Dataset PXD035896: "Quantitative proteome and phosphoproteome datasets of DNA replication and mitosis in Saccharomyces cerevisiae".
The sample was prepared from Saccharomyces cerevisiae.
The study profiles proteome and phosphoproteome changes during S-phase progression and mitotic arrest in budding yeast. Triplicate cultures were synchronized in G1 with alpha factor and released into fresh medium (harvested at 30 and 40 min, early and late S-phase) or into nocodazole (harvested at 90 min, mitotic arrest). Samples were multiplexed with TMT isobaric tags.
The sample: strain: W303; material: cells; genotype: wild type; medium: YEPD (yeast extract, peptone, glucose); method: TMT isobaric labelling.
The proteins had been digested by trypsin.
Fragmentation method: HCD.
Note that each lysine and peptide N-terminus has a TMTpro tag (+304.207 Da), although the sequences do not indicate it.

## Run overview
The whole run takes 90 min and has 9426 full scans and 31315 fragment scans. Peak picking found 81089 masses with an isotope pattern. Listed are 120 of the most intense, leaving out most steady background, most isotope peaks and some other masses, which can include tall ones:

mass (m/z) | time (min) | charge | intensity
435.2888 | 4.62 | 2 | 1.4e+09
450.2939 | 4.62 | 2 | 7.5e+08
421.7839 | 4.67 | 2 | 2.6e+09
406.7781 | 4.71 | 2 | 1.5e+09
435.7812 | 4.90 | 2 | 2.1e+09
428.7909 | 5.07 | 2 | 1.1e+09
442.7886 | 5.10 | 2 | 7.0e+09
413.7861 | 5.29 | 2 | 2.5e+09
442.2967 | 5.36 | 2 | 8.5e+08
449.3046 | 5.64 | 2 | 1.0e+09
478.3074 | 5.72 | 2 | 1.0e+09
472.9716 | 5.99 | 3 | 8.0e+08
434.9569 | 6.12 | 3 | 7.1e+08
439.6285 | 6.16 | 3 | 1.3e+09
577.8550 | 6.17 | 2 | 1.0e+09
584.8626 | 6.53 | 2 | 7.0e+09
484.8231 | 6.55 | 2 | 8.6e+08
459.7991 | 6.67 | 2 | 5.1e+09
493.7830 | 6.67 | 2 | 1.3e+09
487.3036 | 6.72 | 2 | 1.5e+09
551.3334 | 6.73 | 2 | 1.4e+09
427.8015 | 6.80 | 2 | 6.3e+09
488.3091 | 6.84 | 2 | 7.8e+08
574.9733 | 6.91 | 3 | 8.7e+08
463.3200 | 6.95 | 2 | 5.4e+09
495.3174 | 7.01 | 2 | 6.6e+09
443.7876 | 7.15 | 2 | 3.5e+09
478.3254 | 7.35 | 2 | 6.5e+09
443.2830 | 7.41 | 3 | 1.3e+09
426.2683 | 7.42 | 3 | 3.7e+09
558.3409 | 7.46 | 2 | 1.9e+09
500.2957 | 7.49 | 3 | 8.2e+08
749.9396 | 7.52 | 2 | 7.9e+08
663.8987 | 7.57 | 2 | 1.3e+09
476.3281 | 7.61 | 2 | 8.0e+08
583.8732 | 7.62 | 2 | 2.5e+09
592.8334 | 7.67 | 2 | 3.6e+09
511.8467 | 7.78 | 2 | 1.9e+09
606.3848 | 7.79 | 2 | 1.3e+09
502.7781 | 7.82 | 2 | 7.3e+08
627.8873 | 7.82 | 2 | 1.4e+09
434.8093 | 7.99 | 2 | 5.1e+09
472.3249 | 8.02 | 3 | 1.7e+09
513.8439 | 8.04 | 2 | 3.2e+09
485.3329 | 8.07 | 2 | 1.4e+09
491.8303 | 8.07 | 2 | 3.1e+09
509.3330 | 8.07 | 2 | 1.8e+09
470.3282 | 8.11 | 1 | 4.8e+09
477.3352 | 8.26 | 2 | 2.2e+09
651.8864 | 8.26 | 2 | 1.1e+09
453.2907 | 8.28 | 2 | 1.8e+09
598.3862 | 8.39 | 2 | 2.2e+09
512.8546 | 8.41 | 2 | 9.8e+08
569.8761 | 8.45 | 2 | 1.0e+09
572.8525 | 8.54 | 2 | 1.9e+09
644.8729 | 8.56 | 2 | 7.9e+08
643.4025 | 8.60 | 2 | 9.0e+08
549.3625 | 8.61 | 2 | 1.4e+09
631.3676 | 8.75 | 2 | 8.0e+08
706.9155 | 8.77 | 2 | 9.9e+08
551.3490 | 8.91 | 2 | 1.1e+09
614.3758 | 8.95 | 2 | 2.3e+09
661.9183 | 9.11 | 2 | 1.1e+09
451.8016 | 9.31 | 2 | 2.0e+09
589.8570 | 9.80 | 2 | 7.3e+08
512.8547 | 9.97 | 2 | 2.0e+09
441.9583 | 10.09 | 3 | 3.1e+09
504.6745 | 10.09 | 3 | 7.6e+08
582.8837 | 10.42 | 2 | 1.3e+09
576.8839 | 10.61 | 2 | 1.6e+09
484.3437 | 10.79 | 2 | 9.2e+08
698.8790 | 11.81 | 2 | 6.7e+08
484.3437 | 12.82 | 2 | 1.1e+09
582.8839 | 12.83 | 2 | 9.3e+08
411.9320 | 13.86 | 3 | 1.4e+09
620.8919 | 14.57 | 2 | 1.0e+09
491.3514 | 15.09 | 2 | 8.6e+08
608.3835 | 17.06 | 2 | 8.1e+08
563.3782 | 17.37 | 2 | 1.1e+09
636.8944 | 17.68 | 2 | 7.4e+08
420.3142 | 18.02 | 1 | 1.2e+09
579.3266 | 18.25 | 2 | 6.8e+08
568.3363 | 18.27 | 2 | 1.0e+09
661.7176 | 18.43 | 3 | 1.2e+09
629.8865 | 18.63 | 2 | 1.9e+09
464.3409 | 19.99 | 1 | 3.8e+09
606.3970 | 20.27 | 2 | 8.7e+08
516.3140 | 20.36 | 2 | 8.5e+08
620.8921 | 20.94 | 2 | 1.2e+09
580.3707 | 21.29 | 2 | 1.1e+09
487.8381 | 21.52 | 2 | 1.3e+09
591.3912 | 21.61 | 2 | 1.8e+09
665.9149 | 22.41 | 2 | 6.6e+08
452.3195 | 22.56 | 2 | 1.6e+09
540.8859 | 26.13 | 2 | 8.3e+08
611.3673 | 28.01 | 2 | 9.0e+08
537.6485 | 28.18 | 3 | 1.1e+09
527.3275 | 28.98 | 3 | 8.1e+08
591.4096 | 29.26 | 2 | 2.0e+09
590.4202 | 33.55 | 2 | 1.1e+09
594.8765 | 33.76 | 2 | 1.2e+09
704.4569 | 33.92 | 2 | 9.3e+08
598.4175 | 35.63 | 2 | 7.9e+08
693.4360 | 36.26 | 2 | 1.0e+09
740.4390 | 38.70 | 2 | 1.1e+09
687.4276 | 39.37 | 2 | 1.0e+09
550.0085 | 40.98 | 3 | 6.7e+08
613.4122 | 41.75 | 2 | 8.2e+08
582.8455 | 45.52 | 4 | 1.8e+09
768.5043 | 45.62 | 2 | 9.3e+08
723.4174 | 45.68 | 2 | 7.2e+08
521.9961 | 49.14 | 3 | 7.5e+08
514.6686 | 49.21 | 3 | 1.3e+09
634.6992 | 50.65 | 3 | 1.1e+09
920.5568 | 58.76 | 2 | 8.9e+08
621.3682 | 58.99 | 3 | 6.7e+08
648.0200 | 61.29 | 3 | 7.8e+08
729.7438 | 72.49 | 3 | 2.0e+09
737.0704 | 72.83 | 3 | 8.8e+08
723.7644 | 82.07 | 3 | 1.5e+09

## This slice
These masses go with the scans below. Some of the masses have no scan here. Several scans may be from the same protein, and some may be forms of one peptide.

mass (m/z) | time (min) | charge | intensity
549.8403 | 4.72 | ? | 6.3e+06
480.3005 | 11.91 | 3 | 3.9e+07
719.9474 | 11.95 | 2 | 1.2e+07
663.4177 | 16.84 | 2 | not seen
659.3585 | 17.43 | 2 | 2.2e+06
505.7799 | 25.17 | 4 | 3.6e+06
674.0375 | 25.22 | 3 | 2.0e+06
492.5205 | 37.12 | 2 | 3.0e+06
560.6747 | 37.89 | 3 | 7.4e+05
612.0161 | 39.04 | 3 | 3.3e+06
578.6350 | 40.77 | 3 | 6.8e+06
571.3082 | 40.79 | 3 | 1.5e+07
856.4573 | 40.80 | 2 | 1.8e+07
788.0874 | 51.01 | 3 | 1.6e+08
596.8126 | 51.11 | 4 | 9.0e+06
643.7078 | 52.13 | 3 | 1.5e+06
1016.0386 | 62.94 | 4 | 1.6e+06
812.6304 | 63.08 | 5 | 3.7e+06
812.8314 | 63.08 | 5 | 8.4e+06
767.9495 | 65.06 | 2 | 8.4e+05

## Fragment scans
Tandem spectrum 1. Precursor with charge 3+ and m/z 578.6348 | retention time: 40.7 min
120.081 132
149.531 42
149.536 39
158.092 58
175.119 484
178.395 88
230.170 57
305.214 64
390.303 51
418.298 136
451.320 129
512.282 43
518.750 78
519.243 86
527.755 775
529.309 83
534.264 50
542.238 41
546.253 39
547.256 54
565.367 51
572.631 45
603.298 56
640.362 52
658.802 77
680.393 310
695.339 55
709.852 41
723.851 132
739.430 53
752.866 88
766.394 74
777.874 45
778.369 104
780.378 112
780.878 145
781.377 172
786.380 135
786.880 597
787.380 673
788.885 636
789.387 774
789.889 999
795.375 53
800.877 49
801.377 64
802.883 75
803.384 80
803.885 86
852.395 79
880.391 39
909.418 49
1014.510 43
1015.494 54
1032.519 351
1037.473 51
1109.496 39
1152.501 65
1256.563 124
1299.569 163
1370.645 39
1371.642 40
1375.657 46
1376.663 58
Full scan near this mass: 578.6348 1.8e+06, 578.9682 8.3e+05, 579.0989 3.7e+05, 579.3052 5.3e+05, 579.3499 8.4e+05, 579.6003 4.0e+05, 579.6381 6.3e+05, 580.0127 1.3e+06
What it could be: {"IFDQNFNPSGIR plus a sodium ion in place of a proton (+21.982 Da), site not determined": 0.40, "none of these": 0.60}
Source protein: Small ribosomal subunit protein mS33 (RSM27, P53305), if the peptide is right
Peak assignments: y1+ +R 175.119, y5+ 529.309, y9+ 1032.519, y11++ +FD[Cation:Na] 658.802, b1+ +I 418.298, b2+ +F 565.367, y1-NH3+ 158.092, y5-NH3+ 512.282, y9-H2O+ 1014.510, y9-NH3+ 1015.494, y10-NH3+ 1152.501, y11-NH3+ 1299.569, a1+ 390.303, prec-H2O+++ 572.631, Imm-F 120.081, intact tag 305.214

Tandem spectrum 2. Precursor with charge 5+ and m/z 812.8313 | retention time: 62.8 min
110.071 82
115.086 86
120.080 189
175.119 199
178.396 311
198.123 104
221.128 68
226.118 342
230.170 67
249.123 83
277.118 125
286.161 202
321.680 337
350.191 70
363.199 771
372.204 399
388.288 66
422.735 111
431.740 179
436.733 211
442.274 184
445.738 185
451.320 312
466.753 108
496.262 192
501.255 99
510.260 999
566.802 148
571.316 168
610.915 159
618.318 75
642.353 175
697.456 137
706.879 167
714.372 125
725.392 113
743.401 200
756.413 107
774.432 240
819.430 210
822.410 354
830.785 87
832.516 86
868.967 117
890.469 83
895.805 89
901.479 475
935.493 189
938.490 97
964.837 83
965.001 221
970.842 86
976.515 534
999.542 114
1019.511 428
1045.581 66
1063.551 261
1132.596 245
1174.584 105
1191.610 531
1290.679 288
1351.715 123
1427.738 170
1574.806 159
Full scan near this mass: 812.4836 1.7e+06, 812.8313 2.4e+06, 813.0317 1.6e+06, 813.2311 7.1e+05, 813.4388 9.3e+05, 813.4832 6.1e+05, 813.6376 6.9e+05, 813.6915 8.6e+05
What it could be: {"HEATFELPQPDKEPGTVFHVQQLGFTLNDR with an M+1 precursor": 0.99}
Source protein: GrpE protein homolog, mitochondrial (MGE1, P38523)
Peak assignments: y1+ +R 175.119, y5+ 618.318, y7+ +GF 822.410, y8+ +L 935.493, y9+ +Q 1063.551, y10+ +Q 1191.610, y11+ +V 1290.679, y12+ +H 1427.738, y12++ 714.372, y13+ +F 1574.806, y17++ 965.001, y19+++ +KE 830.785, y21++ +PD 1351.715, y21+++ 901.479, y23+++ +PQ 976.515, b1+ +H 442.274, b2+ +E 571.316, b2++ 286.161, b3+ +A 642.353, b3++ 321.680, b4+ +T 743.401, b4++ 372.204, b5+ +F 890.469, b5++ 445.738, b6+ +E 1019.511, b6++ 510.260, b7+ +L 1132.596, b7++ 566.802, y10-NH3+ 1174.584, b4-H2O+ 725.392, b4-H2O++ 363.199, b5-H2O++ 436.733, b6-H2O++ 501.255, int PQ-CO 198.123, int TF-CO 221.128, int PQ 226.118, int TF 249.123, int FE 277.118, int PDKE 774.432, int PQPDKE 999.542, Imm-H 110.071, Imm-F 120.080

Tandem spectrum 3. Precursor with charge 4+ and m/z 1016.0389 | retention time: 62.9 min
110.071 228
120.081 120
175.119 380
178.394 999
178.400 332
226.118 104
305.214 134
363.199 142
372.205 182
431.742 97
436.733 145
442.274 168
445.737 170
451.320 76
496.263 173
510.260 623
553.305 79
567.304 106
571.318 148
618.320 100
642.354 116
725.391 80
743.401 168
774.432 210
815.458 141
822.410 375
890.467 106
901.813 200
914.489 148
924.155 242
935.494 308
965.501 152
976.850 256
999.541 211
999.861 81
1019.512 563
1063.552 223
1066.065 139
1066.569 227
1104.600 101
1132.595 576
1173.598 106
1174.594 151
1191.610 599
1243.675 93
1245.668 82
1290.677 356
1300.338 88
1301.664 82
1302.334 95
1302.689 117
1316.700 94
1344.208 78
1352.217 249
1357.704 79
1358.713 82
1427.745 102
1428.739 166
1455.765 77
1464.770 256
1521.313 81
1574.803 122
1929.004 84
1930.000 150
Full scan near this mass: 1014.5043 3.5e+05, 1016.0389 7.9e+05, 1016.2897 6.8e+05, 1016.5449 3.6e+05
What it could be: {"HEATFELPQPDKEPGTVFHVQQLGFTLNDR with an M+2 precursor": 0.99}
Source protein: GrpE protein homolog, mitochondrial (MGE1, P38523)
Peak assignments: y1+ +R 175.119, y5+ 618.320, y7+ +GF 822.410, y8+ +L 935.494, y9+ +Q 1063.552, y10+ +Q 1191.610, y11+ +V 1290.677, y12+ +H 1427.745, y13+ +F 1574.803, y17+ 1929.004, y19++ +KE 1245.668, b1+ +H 442.274, b2+ +E 571.318, b3+ +A 642.354, b4+ +T 743.401, b4++ 372.205, b5+ +F 890.467, b5++ 445.737, b6+ +E 1019.512, b6++ 510.260, b7+ +L 1132.595, b9+ +PQ 1357.704, b13++ 1066.065, b18++ 1316.700, y10-H2O+ 1173.598, y10-NH3+ 1174.594, y23-NH3++ 1455.765, b2-H2O+ 553.305, b4-H2O+ 725.391, b4-H2O++ 363.199, b5-H2O++ 436.733, a7+ 1104.600, int PQ 226.118, int PDKE 774.432, int PQPDKE 999.541, Imm-H 110.071, Imm-F 120.081, intact tag 305.214, b13++ 13C 1066.569, b9+ 13C 1358.713, y12+ 13C 1428.739, y17+ 13C 1930.000

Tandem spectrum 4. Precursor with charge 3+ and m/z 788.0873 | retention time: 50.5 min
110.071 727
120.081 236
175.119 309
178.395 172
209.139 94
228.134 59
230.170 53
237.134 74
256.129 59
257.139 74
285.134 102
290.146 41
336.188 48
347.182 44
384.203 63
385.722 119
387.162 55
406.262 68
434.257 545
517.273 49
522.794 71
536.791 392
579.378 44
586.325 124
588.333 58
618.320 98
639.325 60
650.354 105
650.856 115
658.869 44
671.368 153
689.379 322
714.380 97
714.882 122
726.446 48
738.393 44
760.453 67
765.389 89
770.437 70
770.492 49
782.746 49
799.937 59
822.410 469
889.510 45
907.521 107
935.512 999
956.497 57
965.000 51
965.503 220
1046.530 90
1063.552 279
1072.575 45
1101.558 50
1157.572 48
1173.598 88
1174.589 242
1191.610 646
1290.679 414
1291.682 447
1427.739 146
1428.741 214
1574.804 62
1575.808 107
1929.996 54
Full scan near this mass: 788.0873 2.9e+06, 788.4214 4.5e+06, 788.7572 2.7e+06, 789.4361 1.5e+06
What it could be: {"EPGTVFHVQQLGFTLNDR": 0.99}
Source protein: GrpE protein homolog, mitochondrial (MGE1, P38523)
Peak assignments: y1+ +R 175.119, y2+ +D 290.146, y4+ +LN 517.273, y5+ +T 618.320, y6+ +F 765.389, y7+ +G 822.410, y9+ +QL 1063.552, y10+ +Q 1191.610, y11+ +V 1290.679, y13+ +FH 1574.804, y17++ 965.000, b1+ +E 434.257, b3+ +PG 588.333, b4+ +T 689.379, b6+ +VF 935.512, b7+ +H 1072.575, b7++ 536.791, b8++ +V 586.325, b9++ +Q 650.354, b10++ +Q 714.380, y3-NH3+ 387.162, y9-NH3+ 1046.530, y10-H2O+ 1173.598, y10-NH3+ 1174.589, y17-NH3++ 956.497, b4-H2O+ 671.368, b5-H2O+ 770.437, a1+ 406.262, a6+ 907.521, int HV-CO 209.139, int VQ 228.134, int HV 237.134, int PGT 256.129, int FH-CO 257.139, int FH 285.134, int VFH 384.203, int PGTVFH 639.325, Imm-H 110.071, Imm-F 120.081, b9++ 13C 650.856, b10++ 13C 714.882, y11+ 13C 1291.682, y13+ 13C 1575.808

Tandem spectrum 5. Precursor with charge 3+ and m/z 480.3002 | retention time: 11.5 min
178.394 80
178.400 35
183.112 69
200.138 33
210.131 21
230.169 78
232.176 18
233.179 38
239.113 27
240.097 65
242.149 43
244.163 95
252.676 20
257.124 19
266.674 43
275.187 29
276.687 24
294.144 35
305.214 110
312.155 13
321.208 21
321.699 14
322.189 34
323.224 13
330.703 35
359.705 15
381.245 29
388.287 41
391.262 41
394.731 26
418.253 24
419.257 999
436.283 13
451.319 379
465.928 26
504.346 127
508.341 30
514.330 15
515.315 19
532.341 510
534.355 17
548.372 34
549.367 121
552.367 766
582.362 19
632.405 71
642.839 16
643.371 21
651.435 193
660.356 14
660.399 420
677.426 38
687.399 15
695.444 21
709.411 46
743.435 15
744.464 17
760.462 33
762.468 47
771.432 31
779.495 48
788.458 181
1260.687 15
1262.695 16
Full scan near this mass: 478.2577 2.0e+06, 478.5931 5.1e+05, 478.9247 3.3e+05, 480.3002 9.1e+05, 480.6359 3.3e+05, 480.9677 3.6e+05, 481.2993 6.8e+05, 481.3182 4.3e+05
What it could be: {"NLQQVTK": 0.99}
Source protein: GrpE protein homolog, mitochondrial (MGE1, P38523)
Peak assignments: y1+ +K 451.319, y2+ +T 552.367, y2++ 276.687, y3+ +V 651.435, y4+ +Q 779.495, b1+ +N 419.257, b2+ +L 532.341, b3+ +Q 660.399, b4+ +Q 788.458, y2-H2O+ 534.355, y4-NH3+ 762.468, y4-H2O++ 381.245, b2-H2O+ 514.330, b2-NH3+ 515.315, b3-NH3+ 643.371, b4-NH3+ 771.432, a1+ 391.262, a2+ 504.346, a3+ 632.405, a4+ 760.462, int LQ 242.149, int QQ 257.124, intact tag 305.214

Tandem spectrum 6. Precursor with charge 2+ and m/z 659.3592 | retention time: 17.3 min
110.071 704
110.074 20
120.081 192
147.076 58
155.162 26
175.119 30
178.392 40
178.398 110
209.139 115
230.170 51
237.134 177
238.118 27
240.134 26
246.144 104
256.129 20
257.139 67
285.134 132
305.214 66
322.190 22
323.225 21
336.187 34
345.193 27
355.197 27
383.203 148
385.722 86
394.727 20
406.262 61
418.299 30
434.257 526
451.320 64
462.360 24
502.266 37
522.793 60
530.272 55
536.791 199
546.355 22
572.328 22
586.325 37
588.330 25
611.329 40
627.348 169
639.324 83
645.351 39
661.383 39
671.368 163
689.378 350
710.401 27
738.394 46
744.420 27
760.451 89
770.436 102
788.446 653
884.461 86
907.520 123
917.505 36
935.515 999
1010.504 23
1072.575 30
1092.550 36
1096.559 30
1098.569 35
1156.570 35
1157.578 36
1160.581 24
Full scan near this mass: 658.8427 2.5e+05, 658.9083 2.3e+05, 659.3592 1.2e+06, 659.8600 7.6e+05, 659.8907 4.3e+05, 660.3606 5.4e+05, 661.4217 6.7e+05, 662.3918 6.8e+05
Compared with scan 4, this peptide measures about 1044.54 Da lighter. The peaks in common include that scan's b1+, b3+, b4+, b6+, b7+, b7++ and b8++. Shifted by that mass: scan 4's y10+ to 147.076 (y1+ here), y11+ to 246.144 (y2+ here), y13+ to 530.272 (y4+ here).
What it could be: {"EPGTVFHVQ": 0.99}
Source protein: GrpE protein homolog, mitochondrial (MGE1, P38523)
Peak assignments: y1+ +Q 147.076, y2+ +V 246.144, y3+ +H 383.203, y4+ +F 530.272, y8+ 884.461, b1+ +E 434.257, b3+ +PG 588.330, b4+ +T 689.378, b5+ +V 788.446, b6+ +F 935.515, b7+ +H 1072.575, b7++ 536.791, b8++ +V 586.325, b4-H2O+ 671.368, b5-H2O+ 770.436, b6-H2O+ 917.505, a1+ 406.262, a4+ 661.383, a5+ 760.451, a6+ 907.520, int HV-CO 209.139, int HV 237.134, int PGT-H2O 238.118, int PGT 256.129, int FH-CO 257.139, int FH 285.134, int PGTV 355.197, int PGTVF 502.266, int PGTVFH 639.324, Imm-H 110.071, Imm-F 120.081, intact tag 305.214

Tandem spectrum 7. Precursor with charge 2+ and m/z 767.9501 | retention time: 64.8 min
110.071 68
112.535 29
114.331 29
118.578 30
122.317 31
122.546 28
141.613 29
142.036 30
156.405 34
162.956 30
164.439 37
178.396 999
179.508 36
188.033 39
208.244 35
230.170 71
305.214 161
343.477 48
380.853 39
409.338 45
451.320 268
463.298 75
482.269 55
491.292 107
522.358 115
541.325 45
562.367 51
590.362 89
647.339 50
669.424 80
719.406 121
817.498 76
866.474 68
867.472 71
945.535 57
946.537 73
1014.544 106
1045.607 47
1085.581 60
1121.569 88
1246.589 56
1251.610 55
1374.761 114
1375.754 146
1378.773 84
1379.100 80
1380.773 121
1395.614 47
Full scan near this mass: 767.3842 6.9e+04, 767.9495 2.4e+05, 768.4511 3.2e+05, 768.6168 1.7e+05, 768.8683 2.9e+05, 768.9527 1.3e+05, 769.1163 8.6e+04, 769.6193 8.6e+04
What it could be: {"WVEFFAK": 0.99}
Source protein: Zinc finger chaperone ZPR1 (ZPR1, P53303)
Peak assignments: y1+ +K 451.320, y2+ +A 522.358, y3+ +F 669.424, y5+ +EF 945.535, b1+ +W 491.292, b2+ +V 590.362, b3+ +E 719.406, b4+ +F 866.474, a1+ 463.298, a2+ 562.367, intact tag 305.214, b4+ 13C 867.472

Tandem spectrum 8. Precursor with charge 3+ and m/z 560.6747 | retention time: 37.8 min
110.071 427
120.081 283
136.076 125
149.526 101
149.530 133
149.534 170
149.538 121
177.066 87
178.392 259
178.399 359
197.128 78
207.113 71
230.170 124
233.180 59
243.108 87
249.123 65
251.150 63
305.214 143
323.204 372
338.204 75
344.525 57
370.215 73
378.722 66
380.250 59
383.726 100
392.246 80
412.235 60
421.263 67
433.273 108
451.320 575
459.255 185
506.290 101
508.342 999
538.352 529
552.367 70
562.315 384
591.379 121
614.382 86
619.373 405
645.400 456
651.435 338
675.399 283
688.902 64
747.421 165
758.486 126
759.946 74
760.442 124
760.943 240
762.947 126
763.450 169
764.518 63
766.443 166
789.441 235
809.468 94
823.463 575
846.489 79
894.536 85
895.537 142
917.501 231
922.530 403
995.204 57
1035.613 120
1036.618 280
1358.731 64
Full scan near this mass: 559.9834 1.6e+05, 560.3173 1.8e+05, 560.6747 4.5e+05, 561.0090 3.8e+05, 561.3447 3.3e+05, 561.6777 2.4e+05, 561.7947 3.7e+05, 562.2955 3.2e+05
What it could be: {"SGGIFGVLHGK": 0.99}
Source protein: Protein FMP42 (FMP42, Q04991)
Peak assignments: y1+ +K 451.320, y2+ +G 508.342, y3+ +H 645.400, y3++ 323.204, y4+ +L 758.486, b1+ +S 392.246, b3+ +GG 506.290, b4+ +I 619.373, b5+ +F 766.443, b6+ +G 823.463, b7+ +V 922.530, b8+ +L 1035.613, a4+ 591.379, a7+ 894.536, int LH 251.150, Imm-H 110.071, Imm-F 120.081, intact tag 305.214

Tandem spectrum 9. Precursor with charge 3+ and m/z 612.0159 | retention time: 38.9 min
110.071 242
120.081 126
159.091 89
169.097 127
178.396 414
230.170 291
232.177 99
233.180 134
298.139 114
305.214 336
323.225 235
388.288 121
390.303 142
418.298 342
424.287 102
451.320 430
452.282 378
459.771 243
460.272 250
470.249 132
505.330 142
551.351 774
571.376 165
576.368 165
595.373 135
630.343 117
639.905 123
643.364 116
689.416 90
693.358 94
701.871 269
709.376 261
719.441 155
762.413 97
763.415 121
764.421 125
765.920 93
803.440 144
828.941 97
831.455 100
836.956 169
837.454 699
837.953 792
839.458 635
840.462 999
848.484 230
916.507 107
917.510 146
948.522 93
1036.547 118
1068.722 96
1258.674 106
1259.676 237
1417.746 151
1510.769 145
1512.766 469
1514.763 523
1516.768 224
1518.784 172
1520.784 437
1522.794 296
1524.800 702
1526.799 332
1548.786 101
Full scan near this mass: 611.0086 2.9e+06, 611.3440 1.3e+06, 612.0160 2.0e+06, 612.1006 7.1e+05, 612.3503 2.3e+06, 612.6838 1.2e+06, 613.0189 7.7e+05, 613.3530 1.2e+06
What it could be: unassigned

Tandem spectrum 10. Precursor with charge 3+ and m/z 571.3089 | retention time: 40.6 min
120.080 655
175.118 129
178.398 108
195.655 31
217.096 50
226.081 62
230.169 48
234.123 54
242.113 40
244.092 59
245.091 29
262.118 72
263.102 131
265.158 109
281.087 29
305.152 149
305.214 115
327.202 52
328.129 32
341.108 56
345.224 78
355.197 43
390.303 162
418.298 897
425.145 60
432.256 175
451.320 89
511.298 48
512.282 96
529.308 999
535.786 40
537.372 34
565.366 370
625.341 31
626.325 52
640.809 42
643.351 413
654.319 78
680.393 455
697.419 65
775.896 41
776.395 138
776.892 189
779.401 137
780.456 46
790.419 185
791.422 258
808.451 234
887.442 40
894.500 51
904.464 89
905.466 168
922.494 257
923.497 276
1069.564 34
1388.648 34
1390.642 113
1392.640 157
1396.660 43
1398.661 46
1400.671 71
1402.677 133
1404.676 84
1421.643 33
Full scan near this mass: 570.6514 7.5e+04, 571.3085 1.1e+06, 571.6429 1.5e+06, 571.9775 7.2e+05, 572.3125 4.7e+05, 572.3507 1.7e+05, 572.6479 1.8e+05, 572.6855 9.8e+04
What it could be: {"IFDQNFNPSGIR": 0.99}
Source protein: Small ribosomal subunit protein mS33 (RSM27, P53305)
Peak assignments: y1+ +R 175.118, y3+ +GI 345.224, y4+ +S 432.256, y5+ +P 529.308, y5++ 265.158, y6+ +N 643.351, y7+ +F 790.419, y8+ +N 904.464, b1+ +I 418.298, b2+ +F 565.366, b3+ +D 680.393, b4+ +Q 808.451, b5+ +N 922.494, b6+ +F 1069.564, y5-H2O+ 511.298, y5-NH3+ 512.282, y6-H2O+ 625.341, y6-NH3+ 626.325, y8-NH3+ 887.442, b4-NH3+ 791.422, b5-NH3+ 905.466, a1+ 390.303, a2+ 537.372, a4+ 780.456, a5+ 894.500, int NF-CO 234.123, int PSG 242.113, int DQ 244.092, int NF 262.118, int FD 263.102, int PSGI 355.197, Imm-F 120.080, intact tag 305.214, b5+ 13C 923.497

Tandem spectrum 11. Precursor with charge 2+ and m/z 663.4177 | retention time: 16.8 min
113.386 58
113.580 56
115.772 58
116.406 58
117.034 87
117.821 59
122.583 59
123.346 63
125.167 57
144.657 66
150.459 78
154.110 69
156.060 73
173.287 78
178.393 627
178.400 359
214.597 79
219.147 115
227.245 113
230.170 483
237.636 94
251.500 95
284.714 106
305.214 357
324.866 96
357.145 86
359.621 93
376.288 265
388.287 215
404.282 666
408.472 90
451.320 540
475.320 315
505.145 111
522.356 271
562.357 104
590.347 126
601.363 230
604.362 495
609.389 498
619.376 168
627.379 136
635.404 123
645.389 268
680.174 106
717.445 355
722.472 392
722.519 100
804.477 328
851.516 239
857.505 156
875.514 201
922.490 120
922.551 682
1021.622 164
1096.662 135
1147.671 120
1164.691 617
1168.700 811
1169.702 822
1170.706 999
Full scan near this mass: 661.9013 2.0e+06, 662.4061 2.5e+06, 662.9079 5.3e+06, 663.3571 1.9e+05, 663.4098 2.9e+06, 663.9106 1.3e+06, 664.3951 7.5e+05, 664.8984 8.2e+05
What it could be: {"VAELSAK": 0.99}
Source protein: Small ribosomal subunit protein mS33 (RSM27, P53305)
Peak assignments: y1+ +K 451.320, y2+ +A 522.356, y3+ +S 609.389, y4+ +L 722.472, y5+ +E 851.516, y6+ +A 922.551, b1+ +V 404.282, b2+ +A 475.320, b3+ +E 604.362, b4+ +L 717.445, b5+ +S 804.477, b6+ +A 875.514, b6-H2O+ 857.505, a1+ 376.288, intact tag 305.214

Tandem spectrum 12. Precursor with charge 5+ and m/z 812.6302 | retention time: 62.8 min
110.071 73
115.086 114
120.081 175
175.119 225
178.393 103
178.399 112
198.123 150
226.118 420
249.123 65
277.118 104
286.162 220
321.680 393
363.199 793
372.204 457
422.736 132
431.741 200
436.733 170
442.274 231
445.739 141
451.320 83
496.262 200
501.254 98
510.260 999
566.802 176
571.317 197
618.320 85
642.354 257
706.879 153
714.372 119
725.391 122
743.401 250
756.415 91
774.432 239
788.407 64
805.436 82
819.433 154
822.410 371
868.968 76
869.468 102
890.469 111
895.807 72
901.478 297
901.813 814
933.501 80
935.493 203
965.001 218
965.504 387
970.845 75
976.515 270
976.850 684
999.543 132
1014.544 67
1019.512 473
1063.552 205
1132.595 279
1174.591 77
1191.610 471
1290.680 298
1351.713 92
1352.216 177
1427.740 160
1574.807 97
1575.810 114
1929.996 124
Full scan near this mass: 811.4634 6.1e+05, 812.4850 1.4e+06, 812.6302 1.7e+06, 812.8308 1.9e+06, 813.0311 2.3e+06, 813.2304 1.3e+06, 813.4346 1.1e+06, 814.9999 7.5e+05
Against scan 4, the neutral mass is about 1696.87 Da heavier. Shared peaks include that scan's y1+, y5+, y7+, y9+, y10+, y11+, y13+ and y17++.
What it could be: {"HEATFELPQPDKEPGTVFHVQQLGFTLNDR": 0.99}
Source protein: GrpE protein homolog, mitochondrial (MGE1, P38523)
Peak assignments: y1+ +R 175.119, y5+ 618.320, y7+ +GF 822.410, y8+ +L 935.493, y9+ +Q 1063.552, y10+ +Q 1191.610, y11+ +V 1290.680, y12+ +H 1427.740, y12++ 714.372, y13+ +F 1574.807, y17++ 965.001, y21++ 1351.713, y21+++ 901.478, y23+++ +PQ 976.515, b1+ +H 442.274, b2+ +E 571.317, b2++ 286.162, b3+ +A 642.354, b3++ 321.680, b4+ +T 743.401, b4++ 372.204, b5+ +F 890.469, b5++ 445.739, b6+ +E 1019.512, b6++ 510.260, b7+ +L 1132.595, b7++ 566.802, y10-NH3+ 1174.591, b4-H2O+ 725.391, b4-H2O++ 363.199, b5-H2O++ 436.733, b6-H2O++ 501.254, int PQ-CO 198.123, int PQ 226.118, int TF 249.123, int FE 277.118, int PDKE 774.432, int PQPDKE 999.543, Imm-H 110.071, Imm-F 120.081, y21+++ 13C 901.813, y17++ 13C 965.504, y23+++ 13C 976.850, y21++ 13C 1352.216, y13+ 13C 1575.810

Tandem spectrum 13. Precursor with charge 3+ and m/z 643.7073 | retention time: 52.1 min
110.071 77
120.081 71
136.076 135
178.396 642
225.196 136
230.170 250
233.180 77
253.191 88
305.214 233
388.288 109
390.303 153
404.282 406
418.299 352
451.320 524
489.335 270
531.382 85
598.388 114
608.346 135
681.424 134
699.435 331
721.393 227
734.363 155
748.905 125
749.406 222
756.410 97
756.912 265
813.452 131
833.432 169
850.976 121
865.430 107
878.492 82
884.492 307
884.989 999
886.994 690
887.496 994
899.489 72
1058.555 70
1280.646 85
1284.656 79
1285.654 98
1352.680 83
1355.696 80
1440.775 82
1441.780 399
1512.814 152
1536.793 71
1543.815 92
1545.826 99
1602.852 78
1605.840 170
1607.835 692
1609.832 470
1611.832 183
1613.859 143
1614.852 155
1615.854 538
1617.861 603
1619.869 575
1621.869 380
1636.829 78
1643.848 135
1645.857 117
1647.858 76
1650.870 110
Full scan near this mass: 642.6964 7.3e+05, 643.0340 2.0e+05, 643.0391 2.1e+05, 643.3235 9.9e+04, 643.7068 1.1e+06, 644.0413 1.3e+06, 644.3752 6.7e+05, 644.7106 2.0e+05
What it could be: not identified

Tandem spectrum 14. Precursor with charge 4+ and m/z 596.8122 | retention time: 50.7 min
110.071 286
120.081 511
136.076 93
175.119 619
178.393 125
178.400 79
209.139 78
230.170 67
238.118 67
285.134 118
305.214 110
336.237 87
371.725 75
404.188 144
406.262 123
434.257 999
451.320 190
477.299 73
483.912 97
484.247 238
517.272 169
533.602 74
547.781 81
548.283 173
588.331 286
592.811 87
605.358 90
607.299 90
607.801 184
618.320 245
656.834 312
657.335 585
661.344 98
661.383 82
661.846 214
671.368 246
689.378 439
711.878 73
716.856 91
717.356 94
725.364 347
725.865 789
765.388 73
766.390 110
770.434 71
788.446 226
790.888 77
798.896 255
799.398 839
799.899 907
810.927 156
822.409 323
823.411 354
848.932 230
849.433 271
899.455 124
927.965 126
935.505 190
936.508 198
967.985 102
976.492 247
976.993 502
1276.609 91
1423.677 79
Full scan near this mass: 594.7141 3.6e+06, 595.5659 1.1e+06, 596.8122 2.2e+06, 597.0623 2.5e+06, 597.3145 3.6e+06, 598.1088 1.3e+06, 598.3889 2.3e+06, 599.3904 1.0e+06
What it could be: unassigned

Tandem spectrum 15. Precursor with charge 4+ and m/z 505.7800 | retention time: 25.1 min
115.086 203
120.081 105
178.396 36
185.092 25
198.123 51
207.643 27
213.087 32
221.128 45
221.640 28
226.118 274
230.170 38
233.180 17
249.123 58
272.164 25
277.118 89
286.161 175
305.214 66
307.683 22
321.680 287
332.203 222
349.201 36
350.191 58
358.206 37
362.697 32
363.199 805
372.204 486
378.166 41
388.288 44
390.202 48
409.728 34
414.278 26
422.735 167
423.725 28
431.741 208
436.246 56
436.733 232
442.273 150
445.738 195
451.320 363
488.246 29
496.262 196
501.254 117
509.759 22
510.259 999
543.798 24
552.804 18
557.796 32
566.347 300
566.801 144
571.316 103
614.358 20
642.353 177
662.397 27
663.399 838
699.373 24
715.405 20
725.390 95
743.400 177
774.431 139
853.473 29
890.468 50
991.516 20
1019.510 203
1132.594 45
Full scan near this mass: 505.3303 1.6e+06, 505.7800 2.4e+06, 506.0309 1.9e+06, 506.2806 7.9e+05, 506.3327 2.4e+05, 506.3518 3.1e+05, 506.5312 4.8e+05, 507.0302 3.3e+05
Against scan 12, the neutral mass is about 2039.02 Da lighter. Shared peaks include that scan's b4+, b4++, b5+, b5++, b6+, b6++, b7+ and b7++. Moved by the same mass, divided by the ion's charge: scan 12's y21++ to 332.203 (y3++ here).
What it could be: {"HEATFELPQPDK": 0.99}
Source protein: GrpE protein homolog, mitochondrial (MGE1, P38523)
Peak assignments: y1+ +K 451.320, y2+ +D 566.347, y3+ +P 663.399, y3++ 332.203, b1+ +H 442.273, b1++ 221.640, b2+ +E 571.316, b2++ 286.161, b3+ +A 642.353, b3++ 321.680, b4+ +T 743.400, b4++ 372.204, b5+ +F 890.468, b5++ 445.738, b6+ +E 1019.510, b6++ 510.259, b7+ +L 1132.594, b7++ 566.801, y4-NH3+ 774.431, y5-NH3++ 436.246, b4-H2O++ 363.199, b5-H2O++ 436.733, b6-H2O++ 501.254, b7-H2O++ 557.796, a1+ 414.278, a3+ 614.358, a4+ 715.405, a6+ 991.516, int PD-CO 185.092, int PQ-CO 198.123, int PD 213.087, int TF-CO 221.128, int PQ 226.118, int TF 249.123, int FE 277.118, int TFE 378.166, int FEL 390.202, Imm-F 120.081, intact tag 305.214

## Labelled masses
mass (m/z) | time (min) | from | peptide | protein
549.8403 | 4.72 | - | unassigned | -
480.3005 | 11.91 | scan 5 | NLQQVTK | MGE1
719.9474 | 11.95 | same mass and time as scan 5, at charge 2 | NLQQVTK | MGE1
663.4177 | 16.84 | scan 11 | VAELSAK | RSM27
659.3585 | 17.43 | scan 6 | EPGTVFHVQ | MGE1
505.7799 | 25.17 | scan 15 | HEATFELPQPDK | MGE1
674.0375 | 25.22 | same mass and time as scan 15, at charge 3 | HEATFELPQPDK | MGE1
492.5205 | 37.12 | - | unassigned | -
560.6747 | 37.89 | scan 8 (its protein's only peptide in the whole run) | SGGIFGVLHGK | FMP42 (rests on one peptide)
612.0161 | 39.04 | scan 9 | unassigned | -
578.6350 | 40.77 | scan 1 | IFDQNFNPSGIR with a sodium ion in place of a proton (+21.982 Da); the site is not settled (only a guess) | RSM27, if the peptide is right
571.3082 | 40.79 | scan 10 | IFDQNFNPSGIR | RSM27
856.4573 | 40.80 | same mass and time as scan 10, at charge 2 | IFDQNFNPSGIR | RSM27
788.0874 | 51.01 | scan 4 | EPGTVFHVQQLGFTLNDR | MGE1
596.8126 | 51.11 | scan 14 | unassigned | -
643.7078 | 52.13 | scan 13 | unassigned | -
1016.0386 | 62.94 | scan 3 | HEATFELPQPDKEPGTVFHVQQLGFTLNDR with an M+2 precursor | MGE1
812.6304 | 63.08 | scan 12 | HEATFELPQPDKEPGTVFHVQQLGFTLNDR | MGE1
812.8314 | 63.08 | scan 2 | HEATFELPQPDKEPGTVFHVQQLGFTLNDR with an M+1 precursor | MGE1
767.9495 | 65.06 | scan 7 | WVEFFAK | ZPR1

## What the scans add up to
- Scans 2, 3, 4, 5, 6, 12 and 15: 5 peptides of GrpE protein homolog, mitochondrial (MGE1, P38523). These scans cover residues 97-103 and 184-213 of its 228 residues.
- Scans 10 and 11: 2 peptides of Small ribosomal subunit protein mS33 (RSM27, P53305). These scans cover residues 11-29 of its 110 residues. Scan 1 may belong here too.